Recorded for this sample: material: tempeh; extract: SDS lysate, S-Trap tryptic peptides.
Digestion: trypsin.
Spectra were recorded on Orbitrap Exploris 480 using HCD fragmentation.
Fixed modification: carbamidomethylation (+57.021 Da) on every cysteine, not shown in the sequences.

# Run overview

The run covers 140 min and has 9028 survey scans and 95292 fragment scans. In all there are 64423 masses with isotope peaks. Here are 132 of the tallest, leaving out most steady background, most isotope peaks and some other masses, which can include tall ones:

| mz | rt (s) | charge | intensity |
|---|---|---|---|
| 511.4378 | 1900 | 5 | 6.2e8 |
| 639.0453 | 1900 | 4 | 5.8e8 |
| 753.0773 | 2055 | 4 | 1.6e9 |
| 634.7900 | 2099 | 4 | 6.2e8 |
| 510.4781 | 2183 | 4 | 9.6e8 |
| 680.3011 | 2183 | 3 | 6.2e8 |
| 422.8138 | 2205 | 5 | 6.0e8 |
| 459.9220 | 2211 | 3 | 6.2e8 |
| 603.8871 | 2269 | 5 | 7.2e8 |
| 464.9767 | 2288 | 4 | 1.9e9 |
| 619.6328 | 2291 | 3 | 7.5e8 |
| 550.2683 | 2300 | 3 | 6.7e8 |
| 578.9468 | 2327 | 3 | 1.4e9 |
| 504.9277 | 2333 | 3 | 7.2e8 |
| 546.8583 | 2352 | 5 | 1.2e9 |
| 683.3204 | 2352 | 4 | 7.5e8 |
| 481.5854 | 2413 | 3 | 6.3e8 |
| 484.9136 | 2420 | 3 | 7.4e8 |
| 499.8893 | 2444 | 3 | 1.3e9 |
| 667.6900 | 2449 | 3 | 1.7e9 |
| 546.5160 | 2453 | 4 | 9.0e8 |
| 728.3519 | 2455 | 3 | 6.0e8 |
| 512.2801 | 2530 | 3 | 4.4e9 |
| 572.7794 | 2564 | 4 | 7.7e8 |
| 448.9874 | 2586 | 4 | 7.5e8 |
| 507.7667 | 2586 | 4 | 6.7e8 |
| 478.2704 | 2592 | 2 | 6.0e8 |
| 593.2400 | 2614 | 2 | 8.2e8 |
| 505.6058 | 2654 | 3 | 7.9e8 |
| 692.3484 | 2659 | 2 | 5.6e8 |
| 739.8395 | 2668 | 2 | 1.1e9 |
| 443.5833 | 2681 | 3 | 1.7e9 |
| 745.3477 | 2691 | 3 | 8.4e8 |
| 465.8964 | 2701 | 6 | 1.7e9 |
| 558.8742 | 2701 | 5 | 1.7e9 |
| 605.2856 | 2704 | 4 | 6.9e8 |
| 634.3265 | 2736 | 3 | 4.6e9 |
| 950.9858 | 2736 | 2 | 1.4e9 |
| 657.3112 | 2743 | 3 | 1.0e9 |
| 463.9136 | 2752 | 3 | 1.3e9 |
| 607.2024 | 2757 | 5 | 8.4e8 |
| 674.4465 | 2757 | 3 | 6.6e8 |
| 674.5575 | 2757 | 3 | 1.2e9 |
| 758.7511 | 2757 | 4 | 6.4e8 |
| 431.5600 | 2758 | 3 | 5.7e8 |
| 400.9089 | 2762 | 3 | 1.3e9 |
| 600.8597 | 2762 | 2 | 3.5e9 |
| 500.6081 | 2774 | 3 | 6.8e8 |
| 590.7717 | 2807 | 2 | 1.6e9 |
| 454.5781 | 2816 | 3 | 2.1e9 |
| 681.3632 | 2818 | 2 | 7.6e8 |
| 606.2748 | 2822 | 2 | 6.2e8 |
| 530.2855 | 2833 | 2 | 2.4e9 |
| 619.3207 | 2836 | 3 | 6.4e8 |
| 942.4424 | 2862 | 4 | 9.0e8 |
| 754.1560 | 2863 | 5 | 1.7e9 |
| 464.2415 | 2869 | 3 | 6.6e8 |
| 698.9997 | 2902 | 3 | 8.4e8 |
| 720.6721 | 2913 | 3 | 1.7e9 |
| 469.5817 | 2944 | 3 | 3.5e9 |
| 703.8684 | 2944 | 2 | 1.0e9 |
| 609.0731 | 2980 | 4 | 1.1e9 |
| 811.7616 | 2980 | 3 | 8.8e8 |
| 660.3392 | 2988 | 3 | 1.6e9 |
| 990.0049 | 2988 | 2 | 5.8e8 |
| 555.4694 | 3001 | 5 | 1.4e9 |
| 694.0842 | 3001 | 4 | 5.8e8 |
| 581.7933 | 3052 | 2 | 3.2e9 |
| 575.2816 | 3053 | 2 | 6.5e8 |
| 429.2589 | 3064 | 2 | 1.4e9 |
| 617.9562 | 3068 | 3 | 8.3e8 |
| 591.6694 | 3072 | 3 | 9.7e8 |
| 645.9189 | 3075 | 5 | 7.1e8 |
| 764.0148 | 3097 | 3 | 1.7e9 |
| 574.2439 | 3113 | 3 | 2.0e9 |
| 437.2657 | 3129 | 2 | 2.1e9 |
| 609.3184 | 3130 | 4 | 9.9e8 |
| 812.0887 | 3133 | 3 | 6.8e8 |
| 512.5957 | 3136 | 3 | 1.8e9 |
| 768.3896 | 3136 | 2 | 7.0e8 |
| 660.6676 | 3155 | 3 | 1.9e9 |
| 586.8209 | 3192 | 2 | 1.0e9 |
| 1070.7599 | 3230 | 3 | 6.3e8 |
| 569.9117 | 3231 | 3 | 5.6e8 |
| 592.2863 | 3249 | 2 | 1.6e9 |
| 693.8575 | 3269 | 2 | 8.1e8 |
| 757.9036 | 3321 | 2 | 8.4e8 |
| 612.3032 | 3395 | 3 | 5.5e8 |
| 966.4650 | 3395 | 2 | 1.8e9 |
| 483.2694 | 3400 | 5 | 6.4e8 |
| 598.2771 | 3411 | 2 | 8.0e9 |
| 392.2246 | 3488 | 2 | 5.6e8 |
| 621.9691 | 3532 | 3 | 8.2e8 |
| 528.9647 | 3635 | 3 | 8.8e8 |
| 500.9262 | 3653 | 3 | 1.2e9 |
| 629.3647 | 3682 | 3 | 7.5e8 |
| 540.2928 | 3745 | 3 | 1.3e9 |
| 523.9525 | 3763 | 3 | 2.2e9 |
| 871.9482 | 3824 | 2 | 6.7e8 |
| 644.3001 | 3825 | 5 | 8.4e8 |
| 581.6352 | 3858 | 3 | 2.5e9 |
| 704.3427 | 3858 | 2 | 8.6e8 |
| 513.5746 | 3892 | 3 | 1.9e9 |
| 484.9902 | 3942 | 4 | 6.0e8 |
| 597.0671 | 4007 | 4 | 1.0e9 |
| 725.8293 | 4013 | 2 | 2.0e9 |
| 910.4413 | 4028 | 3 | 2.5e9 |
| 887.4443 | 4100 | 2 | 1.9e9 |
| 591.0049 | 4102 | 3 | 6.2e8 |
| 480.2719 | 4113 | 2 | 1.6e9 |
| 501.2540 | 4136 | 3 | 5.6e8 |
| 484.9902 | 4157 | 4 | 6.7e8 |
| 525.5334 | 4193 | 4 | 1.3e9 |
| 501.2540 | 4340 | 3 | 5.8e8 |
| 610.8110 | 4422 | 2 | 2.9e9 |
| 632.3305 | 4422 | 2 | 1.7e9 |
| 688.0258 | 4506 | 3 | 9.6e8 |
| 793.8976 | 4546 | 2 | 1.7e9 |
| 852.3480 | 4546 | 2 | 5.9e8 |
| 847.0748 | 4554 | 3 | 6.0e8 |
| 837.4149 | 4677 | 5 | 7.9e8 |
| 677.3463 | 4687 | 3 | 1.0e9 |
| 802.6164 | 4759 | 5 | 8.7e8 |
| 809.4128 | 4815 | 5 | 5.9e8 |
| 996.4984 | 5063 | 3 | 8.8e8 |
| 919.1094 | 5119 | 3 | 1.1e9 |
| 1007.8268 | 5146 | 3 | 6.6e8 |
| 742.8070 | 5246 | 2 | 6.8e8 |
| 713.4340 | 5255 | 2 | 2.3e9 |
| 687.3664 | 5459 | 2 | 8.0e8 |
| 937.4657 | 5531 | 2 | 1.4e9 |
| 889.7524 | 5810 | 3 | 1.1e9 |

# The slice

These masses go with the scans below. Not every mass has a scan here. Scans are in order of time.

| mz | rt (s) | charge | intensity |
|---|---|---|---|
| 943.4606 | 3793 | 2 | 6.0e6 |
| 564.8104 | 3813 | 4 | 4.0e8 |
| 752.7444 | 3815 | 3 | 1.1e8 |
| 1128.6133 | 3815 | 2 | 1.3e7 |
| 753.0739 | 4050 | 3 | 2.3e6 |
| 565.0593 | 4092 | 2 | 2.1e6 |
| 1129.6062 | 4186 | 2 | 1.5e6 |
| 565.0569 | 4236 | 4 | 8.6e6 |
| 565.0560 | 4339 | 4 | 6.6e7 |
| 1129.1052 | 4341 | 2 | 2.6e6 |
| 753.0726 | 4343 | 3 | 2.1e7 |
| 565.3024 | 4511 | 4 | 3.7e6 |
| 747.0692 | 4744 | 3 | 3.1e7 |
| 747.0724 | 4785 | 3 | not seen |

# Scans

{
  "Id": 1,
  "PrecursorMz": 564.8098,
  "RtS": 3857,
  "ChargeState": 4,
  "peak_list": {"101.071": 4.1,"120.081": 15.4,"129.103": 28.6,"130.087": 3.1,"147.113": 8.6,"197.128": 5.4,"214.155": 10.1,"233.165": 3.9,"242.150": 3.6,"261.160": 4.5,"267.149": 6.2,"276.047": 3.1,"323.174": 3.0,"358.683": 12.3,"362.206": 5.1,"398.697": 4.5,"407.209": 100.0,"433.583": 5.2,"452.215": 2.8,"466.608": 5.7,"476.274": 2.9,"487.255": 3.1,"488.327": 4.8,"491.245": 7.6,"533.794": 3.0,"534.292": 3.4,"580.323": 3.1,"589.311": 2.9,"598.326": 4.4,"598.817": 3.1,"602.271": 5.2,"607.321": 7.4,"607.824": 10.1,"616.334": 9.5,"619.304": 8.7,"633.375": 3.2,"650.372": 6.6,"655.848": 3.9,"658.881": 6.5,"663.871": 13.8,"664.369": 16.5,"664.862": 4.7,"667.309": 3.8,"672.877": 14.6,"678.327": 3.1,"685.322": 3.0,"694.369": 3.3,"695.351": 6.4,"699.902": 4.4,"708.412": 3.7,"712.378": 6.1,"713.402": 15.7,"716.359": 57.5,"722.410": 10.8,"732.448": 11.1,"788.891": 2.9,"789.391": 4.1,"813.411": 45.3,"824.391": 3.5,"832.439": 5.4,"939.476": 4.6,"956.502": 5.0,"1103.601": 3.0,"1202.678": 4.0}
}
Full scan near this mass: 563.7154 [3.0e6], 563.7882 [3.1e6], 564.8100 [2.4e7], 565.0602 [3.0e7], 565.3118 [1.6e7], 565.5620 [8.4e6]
Peak annotations: 147.113: y1 +K, 362.206: y3 +SQ, 491.245: y4 +E, 619.304: y5 +Q, 716.359: y6 +P, 358.683: y6^2, 813.411: y7 +P, 407.209: y7^2, 242.150: b2 +QI, 598.326: b5 +KNN, 712.378: b6 +N, 956.502: b8 +PF, 616.334: b10^2 +KF, 672.877: b11^2 +L, 722.410: b12^2 +V, 129.103: y1-18, 130.087: y1-17, 398.697: y7-17^2, 580.323: b5-18, 694.369: b6-18, 695.351: b6-17, 939.476: b8-17, 533.794: b9-18^2, 607.824: b10-17^2, 663.871: b11-18^2, 664.369: b11-17^2, 713.402: b12-18^2, 101.071: a1, 214.155: a2, 197.128: int VP, 233.165: int FL-28, 261.160: int FL, 323.174: int PPQ, 452.215: int PPQE, 488.327: int KFLV, 633.375: int PFKFL, 667.309: int PPQESQ, 732.448: int PFKFLV, 120.081: imm(F), 534.292: b9-18^2 M+1
ID: QIKNNNPFKFLVPPQESQK
Probability correct: 0.99
Also possible: nothing close

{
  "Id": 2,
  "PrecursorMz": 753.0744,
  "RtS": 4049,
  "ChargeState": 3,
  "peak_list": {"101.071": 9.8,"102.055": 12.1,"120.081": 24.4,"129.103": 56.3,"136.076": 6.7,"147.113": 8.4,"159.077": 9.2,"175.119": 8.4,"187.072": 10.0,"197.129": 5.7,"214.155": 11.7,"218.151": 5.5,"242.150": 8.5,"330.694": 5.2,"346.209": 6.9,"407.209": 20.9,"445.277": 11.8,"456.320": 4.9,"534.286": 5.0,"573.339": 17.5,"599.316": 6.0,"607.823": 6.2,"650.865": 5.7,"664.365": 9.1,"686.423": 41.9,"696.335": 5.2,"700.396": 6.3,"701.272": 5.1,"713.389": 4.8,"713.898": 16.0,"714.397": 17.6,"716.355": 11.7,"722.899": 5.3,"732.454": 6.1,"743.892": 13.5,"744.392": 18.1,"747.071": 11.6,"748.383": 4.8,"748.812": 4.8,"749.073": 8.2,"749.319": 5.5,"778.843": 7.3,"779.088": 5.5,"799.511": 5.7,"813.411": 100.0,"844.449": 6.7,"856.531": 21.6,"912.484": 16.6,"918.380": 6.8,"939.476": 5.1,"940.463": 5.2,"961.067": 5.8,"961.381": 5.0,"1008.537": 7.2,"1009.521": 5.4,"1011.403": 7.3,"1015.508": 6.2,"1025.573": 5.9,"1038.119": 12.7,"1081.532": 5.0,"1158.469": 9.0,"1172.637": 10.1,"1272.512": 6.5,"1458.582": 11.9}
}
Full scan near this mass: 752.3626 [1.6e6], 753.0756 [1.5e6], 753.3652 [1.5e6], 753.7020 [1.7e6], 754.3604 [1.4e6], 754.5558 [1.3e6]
Compared with scan 1, the neutral mass is about 0.99 Da heavier. Recurring here: scan 1's b2, y1, y6, y7 and y7^2. Shifted by that mass, divided by the ion's charge: that scan's b5 to 599.316, b12^2 to 722.899.
Peak annotations: 147.113: y1 +K, 716.355: y6, 813.411: y7 +P, 407.209: y7^2, 912.484: y8 +V, 1025.573: y9 +L, 1172.637: y10 +F, 650.865: y11^2 +K, 1008.537: y17^2, 242.150: b2 +QI, 599.316: b5 +KNN[Deamidated], 722.899: b12^2, 129.103: y1-18, 696.335: b6-17, 939.476: b8-18, 940.463: b8-17, 534.286: b9-18^2, 607.823: b10-18^2, 664.365: b11-18^2, 713.898: b12-18^2, 714.397: b12-17^2, 101.071: a1, 214.155: a2, 747.071: prec-18^3, 197.129: int VP, 102.055: imm(E), 120.081: imm(F)
ID: QIKNN[Deamidated]NPFKFLVPPQESQK
Probability correct: 0.50
Also possible: QIKN[Deamidated]NNPFKFLVPPQESQK - 0.45

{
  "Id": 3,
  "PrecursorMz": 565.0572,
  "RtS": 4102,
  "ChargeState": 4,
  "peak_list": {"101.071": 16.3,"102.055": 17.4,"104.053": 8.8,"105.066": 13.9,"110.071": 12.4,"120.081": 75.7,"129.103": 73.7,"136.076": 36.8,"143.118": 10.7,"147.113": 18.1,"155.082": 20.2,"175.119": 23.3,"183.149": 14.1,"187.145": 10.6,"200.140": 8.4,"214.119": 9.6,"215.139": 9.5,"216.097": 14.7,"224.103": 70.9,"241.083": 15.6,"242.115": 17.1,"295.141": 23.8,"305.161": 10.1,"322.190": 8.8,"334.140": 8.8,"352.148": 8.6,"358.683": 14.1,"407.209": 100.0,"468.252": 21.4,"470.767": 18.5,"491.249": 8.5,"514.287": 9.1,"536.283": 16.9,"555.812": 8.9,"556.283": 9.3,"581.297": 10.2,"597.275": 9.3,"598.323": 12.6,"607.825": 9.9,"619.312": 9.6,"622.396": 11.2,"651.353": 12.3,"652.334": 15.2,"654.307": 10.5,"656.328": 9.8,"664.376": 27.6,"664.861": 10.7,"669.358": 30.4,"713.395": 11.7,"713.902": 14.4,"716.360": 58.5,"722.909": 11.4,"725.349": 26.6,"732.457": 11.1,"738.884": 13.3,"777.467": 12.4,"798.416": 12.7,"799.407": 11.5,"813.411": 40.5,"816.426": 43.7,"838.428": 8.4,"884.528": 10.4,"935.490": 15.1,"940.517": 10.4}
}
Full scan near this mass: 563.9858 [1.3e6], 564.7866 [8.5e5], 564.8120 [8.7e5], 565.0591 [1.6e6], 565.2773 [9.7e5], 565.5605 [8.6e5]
Peak annotations: 147.113: y1 +K, 491.249: y4 +ESQ, 619.312: y5 +Q, 716.360: y6 +P, 358.683: y6^2, 813.411: y7 +P, 407.209: y7^2, 722.909: b12^2, 129.103: y1-18, 935.490: y16-18^2, 468.252: b4-17, 581.297: b5-18, 607.825: b10-18^2, 664.861: b11-17^2, 713.902: b12-18^2, 101.071: a1, 102.055: imm(E), 120.081: imm(F)
ID: QIKN[Deamidated]NNPFKFLVPPQESQK
Probability correct: 0.30
Also possible: QIKNNN[Deamidated]PFKFLVPPQESQK - 0.20; QIKNN[Deamidated]NPFKFLVPPQESQK - 0.10; Q[Deamidated]IKNNNPFKFLVPPQESQK - 0.10

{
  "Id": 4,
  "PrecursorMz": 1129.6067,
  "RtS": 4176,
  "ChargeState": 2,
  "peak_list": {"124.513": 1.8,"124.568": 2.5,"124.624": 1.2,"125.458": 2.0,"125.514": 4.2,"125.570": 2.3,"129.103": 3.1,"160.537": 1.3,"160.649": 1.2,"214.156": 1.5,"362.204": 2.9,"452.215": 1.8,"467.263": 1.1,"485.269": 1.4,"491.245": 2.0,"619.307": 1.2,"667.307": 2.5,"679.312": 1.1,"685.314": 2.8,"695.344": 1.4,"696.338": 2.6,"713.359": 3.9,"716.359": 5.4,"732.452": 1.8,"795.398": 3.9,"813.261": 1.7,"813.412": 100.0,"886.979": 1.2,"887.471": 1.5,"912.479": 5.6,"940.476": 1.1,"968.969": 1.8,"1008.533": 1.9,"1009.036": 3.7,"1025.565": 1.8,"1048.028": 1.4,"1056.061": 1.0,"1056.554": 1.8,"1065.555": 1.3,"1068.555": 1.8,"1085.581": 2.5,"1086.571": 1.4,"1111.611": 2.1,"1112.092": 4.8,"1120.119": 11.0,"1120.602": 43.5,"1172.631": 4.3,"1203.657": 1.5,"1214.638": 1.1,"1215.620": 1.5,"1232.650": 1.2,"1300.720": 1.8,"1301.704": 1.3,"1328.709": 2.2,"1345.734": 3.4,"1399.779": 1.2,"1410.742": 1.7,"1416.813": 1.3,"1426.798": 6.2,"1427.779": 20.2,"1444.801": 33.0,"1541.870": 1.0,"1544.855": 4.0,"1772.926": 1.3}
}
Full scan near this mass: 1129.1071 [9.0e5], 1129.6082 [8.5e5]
Peak annotations: 362.204: y3 +SQK, 491.245: y4 +E, 619.307: y5 +Q, 716.359: y6 +P, 813.412: y7 +P, 912.479: y8 +V, 1025.565: y9 +L, 1172.631: y10 +F, 1300.720: y11 +K, 1544.855: y13 +PF, 1772.926: y15 +NN, 886.979: y15^2, 1008.533: y17^2 +KN[Deamidated], 485.269: b4, 713.359: b6 +NN, 1085.581: b9 +PFK, 1232.650: b10 +F, 1345.734: b11 +L, 1444.801: b12 +V, 1541.870: b13 +P, 1056.061: b18^2, 129.103: y1-18, 795.398: y7-18, 1056.554: y18-17^2, 467.263: b4-18, 695.344: b6-18, 696.338: b6-17, 1068.555: b9-17, 1214.638: b10-18, 1215.620: b10-17, 1328.709: b11-17, 1426.798: b12-18, 1427.779: b12-17, 214.156: a2, 1120.119: prec-18^2, 1120.602: prec-17^2, 452.215: int PPQE, 667.307: int PPQESQ, 1009.036: y17^2 M+1
ID: QIKN[Deamidated]NNPFKFLVPPQESQK via the M+1 peak
Probability correct: 0.90
Also possible: nothing close

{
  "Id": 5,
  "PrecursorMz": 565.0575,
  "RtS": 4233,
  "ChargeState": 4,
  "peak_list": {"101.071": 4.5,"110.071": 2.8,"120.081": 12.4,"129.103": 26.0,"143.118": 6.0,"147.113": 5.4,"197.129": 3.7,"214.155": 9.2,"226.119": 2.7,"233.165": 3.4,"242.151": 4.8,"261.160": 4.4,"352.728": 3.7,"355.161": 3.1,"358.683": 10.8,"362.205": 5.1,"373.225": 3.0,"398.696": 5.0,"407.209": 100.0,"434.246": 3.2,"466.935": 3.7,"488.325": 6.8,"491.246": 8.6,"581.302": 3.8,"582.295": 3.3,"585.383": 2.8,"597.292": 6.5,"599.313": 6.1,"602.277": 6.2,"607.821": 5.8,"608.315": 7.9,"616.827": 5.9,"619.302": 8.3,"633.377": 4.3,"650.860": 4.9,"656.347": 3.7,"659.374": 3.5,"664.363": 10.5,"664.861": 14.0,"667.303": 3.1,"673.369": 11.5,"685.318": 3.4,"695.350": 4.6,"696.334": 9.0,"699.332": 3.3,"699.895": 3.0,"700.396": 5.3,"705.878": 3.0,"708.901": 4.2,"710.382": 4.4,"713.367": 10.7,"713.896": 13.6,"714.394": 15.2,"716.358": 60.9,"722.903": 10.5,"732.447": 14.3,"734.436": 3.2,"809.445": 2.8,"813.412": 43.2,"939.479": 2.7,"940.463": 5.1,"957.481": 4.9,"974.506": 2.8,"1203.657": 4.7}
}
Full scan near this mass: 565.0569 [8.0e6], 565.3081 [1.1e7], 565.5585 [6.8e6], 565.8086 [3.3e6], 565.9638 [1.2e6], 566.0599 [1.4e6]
Compared with scan 1, the neutral mass is about 0.99 Da heavier. The peaks in common include that scan's y1, y3, y4, y5, y6, y6^2, y7 and y7^2. Shifted by that mass, divided by the ion's charge: that scan's b5 to 599.313, b6 to 713.367, b8 to 957.481, b10^2 to 616.827, b11^2 to 673.369.
Peak annotations: 147.113: y1 +K, 362.205: y3 +SQ, 491.246: y4 +E, 619.302: y5 +Q, 716.358: y6 +P, 358.683: y6^2, 813.412: y7 +P, 407.209: y7^2, 650.860: y11^2, 434.246: y11^3, 710.382: y18^3, 242.151: b2 +QI, 599.313: b5 +KNN[Deamidated], 713.367: b6 +N, 957.481: b8 +PF, 616.827: b10^2 +KF, 673.369: b11^2 +L, 722.903: b12^2 +V, 129.103: y1-18, 602.277: y5-17, 699.332: y6-17, 398.696: y7-17^2, 581.302: b5-18, 582.295: b5-17, 695.350: b6-18, 696.334: b6-17, 939.479: b8-18, 940.463: b8-17, 607.821: b10-18^2, 608.315: b10-17^2, 664.363: b11-18^2, 664.861: b11-17^2, 713.896: b12-18^2, 714.394: b12-17^2, 101.071: a1, 214.155: a2, 197.129: int VP, 226.119: int PQ, 233.165: int FL-28, 261.160: int FL, 355.161: int PQE, 373.225: int PFK, 488.325: int KFLV, 633.377: int PFKFL, 667.303: int PPQESQ, 732.447: int PFKFLV, 120.081: imm(F)
ID: QIKNN[Deamidated]NPFKFLVPPQESQK
Probability correct: 0.50
Also possible: QIKN[Deamidated]NNPFKFLVPPQESQK - 0.45

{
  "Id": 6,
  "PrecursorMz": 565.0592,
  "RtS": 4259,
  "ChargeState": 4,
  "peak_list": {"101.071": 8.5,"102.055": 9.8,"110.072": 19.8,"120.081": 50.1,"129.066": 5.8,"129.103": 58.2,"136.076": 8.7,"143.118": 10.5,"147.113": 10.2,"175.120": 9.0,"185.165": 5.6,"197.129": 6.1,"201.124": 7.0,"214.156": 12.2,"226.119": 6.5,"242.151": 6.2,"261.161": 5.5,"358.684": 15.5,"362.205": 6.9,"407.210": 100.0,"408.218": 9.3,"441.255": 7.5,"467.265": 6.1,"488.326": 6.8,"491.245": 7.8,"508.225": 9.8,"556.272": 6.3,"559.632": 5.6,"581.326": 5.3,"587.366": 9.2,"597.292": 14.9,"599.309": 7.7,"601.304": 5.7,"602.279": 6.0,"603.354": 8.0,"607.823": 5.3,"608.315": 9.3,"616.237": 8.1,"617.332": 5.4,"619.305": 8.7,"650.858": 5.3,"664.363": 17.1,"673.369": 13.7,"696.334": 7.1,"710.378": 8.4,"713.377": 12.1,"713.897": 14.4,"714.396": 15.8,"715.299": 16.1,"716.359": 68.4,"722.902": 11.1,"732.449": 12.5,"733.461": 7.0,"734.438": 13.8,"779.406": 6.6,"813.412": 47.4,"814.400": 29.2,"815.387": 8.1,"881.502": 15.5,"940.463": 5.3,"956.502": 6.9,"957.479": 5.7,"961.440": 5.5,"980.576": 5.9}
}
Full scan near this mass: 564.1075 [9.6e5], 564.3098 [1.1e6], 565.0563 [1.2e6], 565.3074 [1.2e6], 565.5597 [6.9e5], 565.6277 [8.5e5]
Peak annotations: 147.113: y1 +K, 362.205: y3 +SQ, 491.245: y4 +E, 619.305: y5 +Q, 716.359: y6 +P, 358.684: y6^2, 813.412: y7 +P, 407.210: y7^2, 710.378: y18^3, 242.151: b2 +QI, 599.309: b5 +KNN[Deamidated], 957.479: b8 +NPF, 673.369: b11^2 +KFL, 722.902: b12^2 +V, 129.103: y1-18, 602.279: y5-17, 467.265: b4-17, 696.334: b6-17, 940.463: b8-17, 607.823: b10-18^2, 608.315: b10-17^2, 664.363: b11-18^2, 713.897: b12-18^2, 714.396: b12-17^2, 101.071: a1, 214.156: a2, 197.129: int VP, 226.119: int PQ, 261.161: int FL, 488.326: int KFLV, 732.449: int PFKFLV, 102.055: imm(E), 120.081: imm(F)
ID: QIKNN[Deamidated]NPFKFLVPPQESQK
Probability correct: 0.45
Also possible: QIKN[Deamidated]NNPFKFLVPPQESQK - 0.35; QIKNNN[Deamidated]PFKFLVPPQESQK - 0.15

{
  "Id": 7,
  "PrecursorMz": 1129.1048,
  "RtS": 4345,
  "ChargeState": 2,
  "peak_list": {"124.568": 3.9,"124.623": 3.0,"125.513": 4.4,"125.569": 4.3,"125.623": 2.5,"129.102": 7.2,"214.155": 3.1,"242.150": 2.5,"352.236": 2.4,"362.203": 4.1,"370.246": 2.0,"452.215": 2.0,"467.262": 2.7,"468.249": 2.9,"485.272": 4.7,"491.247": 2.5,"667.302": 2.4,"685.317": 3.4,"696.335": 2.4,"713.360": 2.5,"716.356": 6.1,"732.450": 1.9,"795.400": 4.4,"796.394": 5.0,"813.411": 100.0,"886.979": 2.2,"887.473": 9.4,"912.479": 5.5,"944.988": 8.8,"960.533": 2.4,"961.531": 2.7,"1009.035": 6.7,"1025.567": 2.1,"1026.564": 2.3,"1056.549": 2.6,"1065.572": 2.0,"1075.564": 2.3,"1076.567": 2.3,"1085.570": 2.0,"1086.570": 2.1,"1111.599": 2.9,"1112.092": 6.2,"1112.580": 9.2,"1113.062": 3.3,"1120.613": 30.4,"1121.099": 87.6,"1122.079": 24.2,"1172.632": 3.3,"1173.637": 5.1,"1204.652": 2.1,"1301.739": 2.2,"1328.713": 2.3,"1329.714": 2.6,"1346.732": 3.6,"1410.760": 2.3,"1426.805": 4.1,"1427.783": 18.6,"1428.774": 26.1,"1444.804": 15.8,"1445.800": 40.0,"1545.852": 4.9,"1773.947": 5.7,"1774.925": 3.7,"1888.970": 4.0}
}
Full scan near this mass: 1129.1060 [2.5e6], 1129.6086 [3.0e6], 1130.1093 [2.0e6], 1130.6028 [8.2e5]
Relative to scan 1, this peptide measures about 0.98 Da heavier. The peaks in common include that scan's b2, y3, y4, y6 and y7. Shifted by that mass: that scan's b6 to 713.360.
Peak annotations: 362.203: y3 +SQK, 491.247: y4 +E, 716.356: y6 +PQ, 813.411: y7 +P, 912.479: y8 +V, 1025.567: y9 +L, 1172.632: y10 +F, 886.979: y15^2, 242.150: b2 +QI, 370.246: b3 +K, 485.272: b4 +N[Deamidated], 713.360: b6 +NN, 1085.570: b9 +PFK, 1444.804: b12 +FLV, 129.102: y1-18, 795.400: y7-18, 796.394: y7-17, 1056.549: y18-17^2, 352.236: b3-18, 467.262: b4-18, 468.249: b4-17, 696.335: b6-17, 1328.713: b11-17, 1427.783: b12-17, 214.155: a2, 452.215: int PPQE, 667.302: int PPQESQ, 732.450: int PFKFLV, 1026.564: y9 M+1, 1086.570: b9 M+1, 1329.714: b11-17 M+1, 1428.774: b12-17 M+1
ID: QIKN[Deamidated]NNPFKFLVPPQESQK
Probability correct: 0.98
Also possible: nothing close

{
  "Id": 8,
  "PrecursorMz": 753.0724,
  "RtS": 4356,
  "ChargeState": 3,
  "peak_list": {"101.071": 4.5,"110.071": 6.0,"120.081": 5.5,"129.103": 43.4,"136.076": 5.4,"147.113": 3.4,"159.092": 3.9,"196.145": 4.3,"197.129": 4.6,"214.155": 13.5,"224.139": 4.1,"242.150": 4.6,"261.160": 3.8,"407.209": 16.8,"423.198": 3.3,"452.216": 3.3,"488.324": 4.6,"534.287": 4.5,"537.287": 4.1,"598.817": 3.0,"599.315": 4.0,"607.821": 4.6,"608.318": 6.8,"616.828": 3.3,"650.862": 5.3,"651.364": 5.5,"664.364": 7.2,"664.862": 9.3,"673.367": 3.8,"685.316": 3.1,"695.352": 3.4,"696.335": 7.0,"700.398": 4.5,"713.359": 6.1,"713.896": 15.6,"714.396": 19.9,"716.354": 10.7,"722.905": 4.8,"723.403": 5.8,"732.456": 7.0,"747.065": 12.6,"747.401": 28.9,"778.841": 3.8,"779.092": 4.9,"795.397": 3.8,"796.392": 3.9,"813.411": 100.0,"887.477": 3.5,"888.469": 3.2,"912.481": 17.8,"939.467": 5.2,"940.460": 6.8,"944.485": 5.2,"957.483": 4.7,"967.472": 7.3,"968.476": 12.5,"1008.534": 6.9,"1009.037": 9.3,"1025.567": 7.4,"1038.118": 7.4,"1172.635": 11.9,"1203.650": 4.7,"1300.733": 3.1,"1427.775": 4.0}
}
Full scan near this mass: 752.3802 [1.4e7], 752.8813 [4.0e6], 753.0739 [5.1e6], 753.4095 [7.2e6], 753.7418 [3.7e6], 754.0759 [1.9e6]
The same neutral mass as scan 7, at another charge and at about the same time. A modification may sit on another residue here, which would move the fragments between the two sites. Shared peaks include that scan's b2, b6, y6, y7, y8, y9 and y10.
Peak annotations: 147.113: y1 +K, 716.354: y6, 813.411: y7 +P, 407.209: y7^2, 912.481: y8 +V, 1025.567: y9 +L, 1172.635: y10 +F, 1300.733: y11 +K, 650.862: y11^2, 944.485: y16^2, 1008.534: y17^2 +K, 242.150: b2 +QI, 599.315: b5 +KNN[Deamidated], 713.359: b6 +N, 957.483: b8 +PF, 616.828: b10^2 +KF, 673.367: b11^2 +L, 722.905: b12^2 +V, 129.103: y1-18, 795.397: y7-18, 796.392: y7-17, 224.139: b2-18, 695.352: b6-18, 696.335: b6-17, 939.467: b8-18, 940.460: b8-17, 534.287: b9-18^2, 607.821: b10-18^2, 608.318: b10-17^2, 664.364: b11-18^2, 1427.775: b12-17, 713.896: b12-18^2, 714.396: b12-17^2, 101.071: a1, 214.155: a2, 747.065: prec-18^3, 747.401: prec-17^3, 197.129: int VP, 261.160: int FL, 452.216: int PPQE, 488.324: int KFLV, 120.081: imm(F), 651.364: y11^2 M+1, 664.862: b11-18^2 M+1, 723.403: b12^2 M+1, 1009.037: y17^2 M+1
ID: QIKNN[Deamidated]NPFKFLVPPQESQK
Probability correct: 0.65
Also possible: QIKN[Deamidated]NNPFKFLVPPQESQK - 0.25

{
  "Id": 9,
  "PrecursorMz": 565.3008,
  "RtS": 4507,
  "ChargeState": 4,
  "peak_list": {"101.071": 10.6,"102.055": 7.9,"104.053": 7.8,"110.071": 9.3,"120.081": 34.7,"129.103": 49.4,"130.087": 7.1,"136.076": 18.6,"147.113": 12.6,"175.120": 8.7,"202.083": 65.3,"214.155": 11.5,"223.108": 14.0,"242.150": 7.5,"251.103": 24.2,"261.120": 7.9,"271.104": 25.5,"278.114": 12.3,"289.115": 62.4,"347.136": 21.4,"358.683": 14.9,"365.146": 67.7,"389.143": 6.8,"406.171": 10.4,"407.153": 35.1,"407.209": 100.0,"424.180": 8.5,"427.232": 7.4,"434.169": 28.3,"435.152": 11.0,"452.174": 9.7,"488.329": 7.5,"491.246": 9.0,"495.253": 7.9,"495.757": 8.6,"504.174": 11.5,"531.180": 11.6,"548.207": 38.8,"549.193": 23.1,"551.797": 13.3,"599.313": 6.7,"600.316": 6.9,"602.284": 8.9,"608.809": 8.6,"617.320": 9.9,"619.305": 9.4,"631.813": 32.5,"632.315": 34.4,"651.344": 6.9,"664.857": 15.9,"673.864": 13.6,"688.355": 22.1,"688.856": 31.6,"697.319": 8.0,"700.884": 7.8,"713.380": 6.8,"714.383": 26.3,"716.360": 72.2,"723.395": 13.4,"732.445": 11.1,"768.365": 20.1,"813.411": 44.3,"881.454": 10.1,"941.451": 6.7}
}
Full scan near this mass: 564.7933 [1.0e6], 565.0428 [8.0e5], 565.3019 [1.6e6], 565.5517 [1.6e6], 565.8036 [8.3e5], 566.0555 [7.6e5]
Peak annotations: 147.113: y1 +K, 491.246: y4 +ESQ, 619.305: y5 +Q, 716.360: y6 +P, 358.683: y6^2, 813.411: y7 +P, 407.209: y7^2, 242.150: b2 +QI, 599.313: b5 +KNN[Deamidated], 617.320: b10^2, 673.864: b11^2 +L, 723.395: b12^2 +V, 129.103: y1-18, 130.087: y1-17, 602.284: y5-17, 697.319: b6-17, 608.809: b10-17^2, 664.857: b11-18^2, 714.383: b12-18^2, 101.071: a1, 214.155: a2, 732.445: int PFKFLV, 102.055: imm(E), 120.081: imm(F)
ID: QIKNN[Deamidated]N[Deamidated]PFKFLVPPQESQK
Probability correct: 0.40
Also possible: QIKN[Deamidated]NN[Deamidated]PFKFLVPPQESQK - 0.40; QIKN[Deamidated]N[Deamidated]NPFKFLVPPQESQK - 0.10; Q[Deamidated]IKNNN[Deamidated]PFKFLVPPQESQK - 0.05

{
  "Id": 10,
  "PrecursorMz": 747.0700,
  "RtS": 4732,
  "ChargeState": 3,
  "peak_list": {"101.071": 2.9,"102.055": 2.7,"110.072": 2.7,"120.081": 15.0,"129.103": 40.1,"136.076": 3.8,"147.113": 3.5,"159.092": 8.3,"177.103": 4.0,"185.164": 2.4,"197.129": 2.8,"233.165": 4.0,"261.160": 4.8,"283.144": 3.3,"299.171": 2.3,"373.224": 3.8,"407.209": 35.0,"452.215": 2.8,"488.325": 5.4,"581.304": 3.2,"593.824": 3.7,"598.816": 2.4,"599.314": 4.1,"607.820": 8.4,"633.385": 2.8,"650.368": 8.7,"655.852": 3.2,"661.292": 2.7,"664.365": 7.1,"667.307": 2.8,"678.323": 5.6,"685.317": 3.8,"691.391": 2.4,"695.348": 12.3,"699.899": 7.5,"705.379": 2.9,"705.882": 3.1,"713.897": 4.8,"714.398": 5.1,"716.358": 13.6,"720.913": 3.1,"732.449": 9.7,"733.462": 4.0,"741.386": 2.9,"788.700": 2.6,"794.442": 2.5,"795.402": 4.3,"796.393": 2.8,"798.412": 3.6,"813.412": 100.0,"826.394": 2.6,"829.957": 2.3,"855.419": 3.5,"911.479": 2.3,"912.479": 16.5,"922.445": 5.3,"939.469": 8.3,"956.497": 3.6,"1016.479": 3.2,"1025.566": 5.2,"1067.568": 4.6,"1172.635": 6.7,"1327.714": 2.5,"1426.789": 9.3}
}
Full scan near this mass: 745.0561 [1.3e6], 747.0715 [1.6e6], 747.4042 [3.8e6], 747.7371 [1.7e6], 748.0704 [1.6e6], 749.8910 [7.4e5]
Relative to scan 1, this peptide measures about 17.02 Da lighter. The peaks in common include scan 1's y1, y6, y7 and y7^2. Shifted by that mass, divided by the ion's charge: scan 1's b5 to 581.304, b6 to 695.348, b8 to 939.469, b10^2 to 607.820, b11^2 to 664.365.
Peak annotations: 147.113: y1 +K, 716.358: y6, 813.412: y7 +P, 407.209: y7^2, 912.479: y8 +V, 1025.566: y9 +L, 1172.635: y10 +F, 829.957: y14^2, 581.304: b5, 695.348: b6 +N, 939.469: b8 +PF, 1067.568: b9 +K, 607.820: b10^2 +F, 1327.714: b11 +L, 664.365: b11^2, 1426.789: b12 +V, 713.897: b12^2, 129.103: y1-18, 795.402: y7-18, 678.323: b6-17, 922.445: b8-17, 598.816: b10-18^2, 655.852: b11-17^2, 705.379: b12-17^2, 197.129: a2, 911.479: a8, 741.386: prec-17^3, 233.165: int FL-28, 261.160: int FL, 373.224: int PFK, 452.215: int PPQE, 488.325: int KFLV, 667.307: int PPQESQ, 732.449: int PFKFLV, 101.071: imm(Q), 102.055: imm(E), 120.081: imm(F), 705.882: b12-17^2 M+1, 714.398: b12^2 M+1
ID: [Gln->pyro-Glu]-QIKNNNPFKFLVPPQESQK
Probability correct: 0.99
Also possible: nothing close

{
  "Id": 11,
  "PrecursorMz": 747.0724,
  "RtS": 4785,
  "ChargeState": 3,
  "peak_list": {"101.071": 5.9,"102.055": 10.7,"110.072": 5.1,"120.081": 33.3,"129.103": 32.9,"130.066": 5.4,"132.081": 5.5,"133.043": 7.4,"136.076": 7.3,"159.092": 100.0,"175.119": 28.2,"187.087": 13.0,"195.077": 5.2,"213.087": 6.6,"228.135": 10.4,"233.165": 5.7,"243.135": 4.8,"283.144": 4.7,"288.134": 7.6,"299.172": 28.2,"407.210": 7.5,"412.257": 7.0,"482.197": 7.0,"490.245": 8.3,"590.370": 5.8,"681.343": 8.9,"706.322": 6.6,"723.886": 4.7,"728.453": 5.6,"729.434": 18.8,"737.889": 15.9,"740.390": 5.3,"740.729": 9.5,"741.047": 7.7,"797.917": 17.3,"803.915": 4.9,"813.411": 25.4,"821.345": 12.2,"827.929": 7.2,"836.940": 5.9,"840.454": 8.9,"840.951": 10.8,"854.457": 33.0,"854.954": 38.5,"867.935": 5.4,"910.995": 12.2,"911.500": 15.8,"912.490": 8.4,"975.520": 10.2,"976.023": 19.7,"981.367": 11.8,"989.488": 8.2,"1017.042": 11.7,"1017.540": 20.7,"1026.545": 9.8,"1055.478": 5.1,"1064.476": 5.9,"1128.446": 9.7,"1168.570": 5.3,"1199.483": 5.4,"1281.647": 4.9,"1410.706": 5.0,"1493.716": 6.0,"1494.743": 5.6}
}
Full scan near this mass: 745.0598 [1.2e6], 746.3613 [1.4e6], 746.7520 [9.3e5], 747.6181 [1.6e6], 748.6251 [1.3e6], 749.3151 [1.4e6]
Peak annotations: 813.411: y7, 407.210: y7^2, 912.490: y8 +V, 129.103: y1-18, 101.071: a1, 102.055: imm(E), 120.081: imm(F)
ID: QIKN[Ammonia-loss]NNPFKFLVPPQESQK
Probability correct: 0.10
Also possible: QIKNN[Ammonia-loss]NPFKFLVPPQESQK - 0.10; QIKNNN[Ammonia-loss]PFKFLVPPQESQK - 0.10

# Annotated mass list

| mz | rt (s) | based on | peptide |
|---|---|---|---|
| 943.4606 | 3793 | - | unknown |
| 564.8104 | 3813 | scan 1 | QIKNNNPFKFLVPPQESQK |
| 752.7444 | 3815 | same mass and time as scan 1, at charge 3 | QIKNNNPFKFLVPPQESQK |
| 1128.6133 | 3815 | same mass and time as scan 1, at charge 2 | QIKNNNPFKFLVPPQESQK |
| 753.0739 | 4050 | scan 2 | QIKNN[Deamidated]NPFKFLVPPQESQK (site uncertain) |
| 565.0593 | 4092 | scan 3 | QIKN[Deamidated]NNPFKFLVPPQESQK (only a guess) |
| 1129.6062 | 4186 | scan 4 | QIKN[Deamidated]NNPFKFLVPPQESQK via the M+1 peak |
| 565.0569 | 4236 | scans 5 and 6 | QIKNN[Deamidated]NPFKFLVPPQESQK (site uncertain) |
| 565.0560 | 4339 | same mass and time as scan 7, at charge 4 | QIKN[Deamidated]NNPFKFLVPPQESQK |
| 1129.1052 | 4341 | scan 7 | QIKN[Deamidated]NNPFKFLVPPQESQK |
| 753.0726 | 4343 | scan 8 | QIKNN[Deamidated]NPFKFLVPPQESQK (site uncertain) |
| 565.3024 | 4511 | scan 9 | QIKNN[Deamidated]N[Deamidated]PFKFLVPPQESQK (site uncertain) |
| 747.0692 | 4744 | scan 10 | [Gln->pyro-Glu]-QIKNNNPFKFLVPPQESQK |
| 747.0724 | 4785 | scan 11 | QIKN[Ammonia-loss]NNPFKFLVPPQESQK (only a guess) |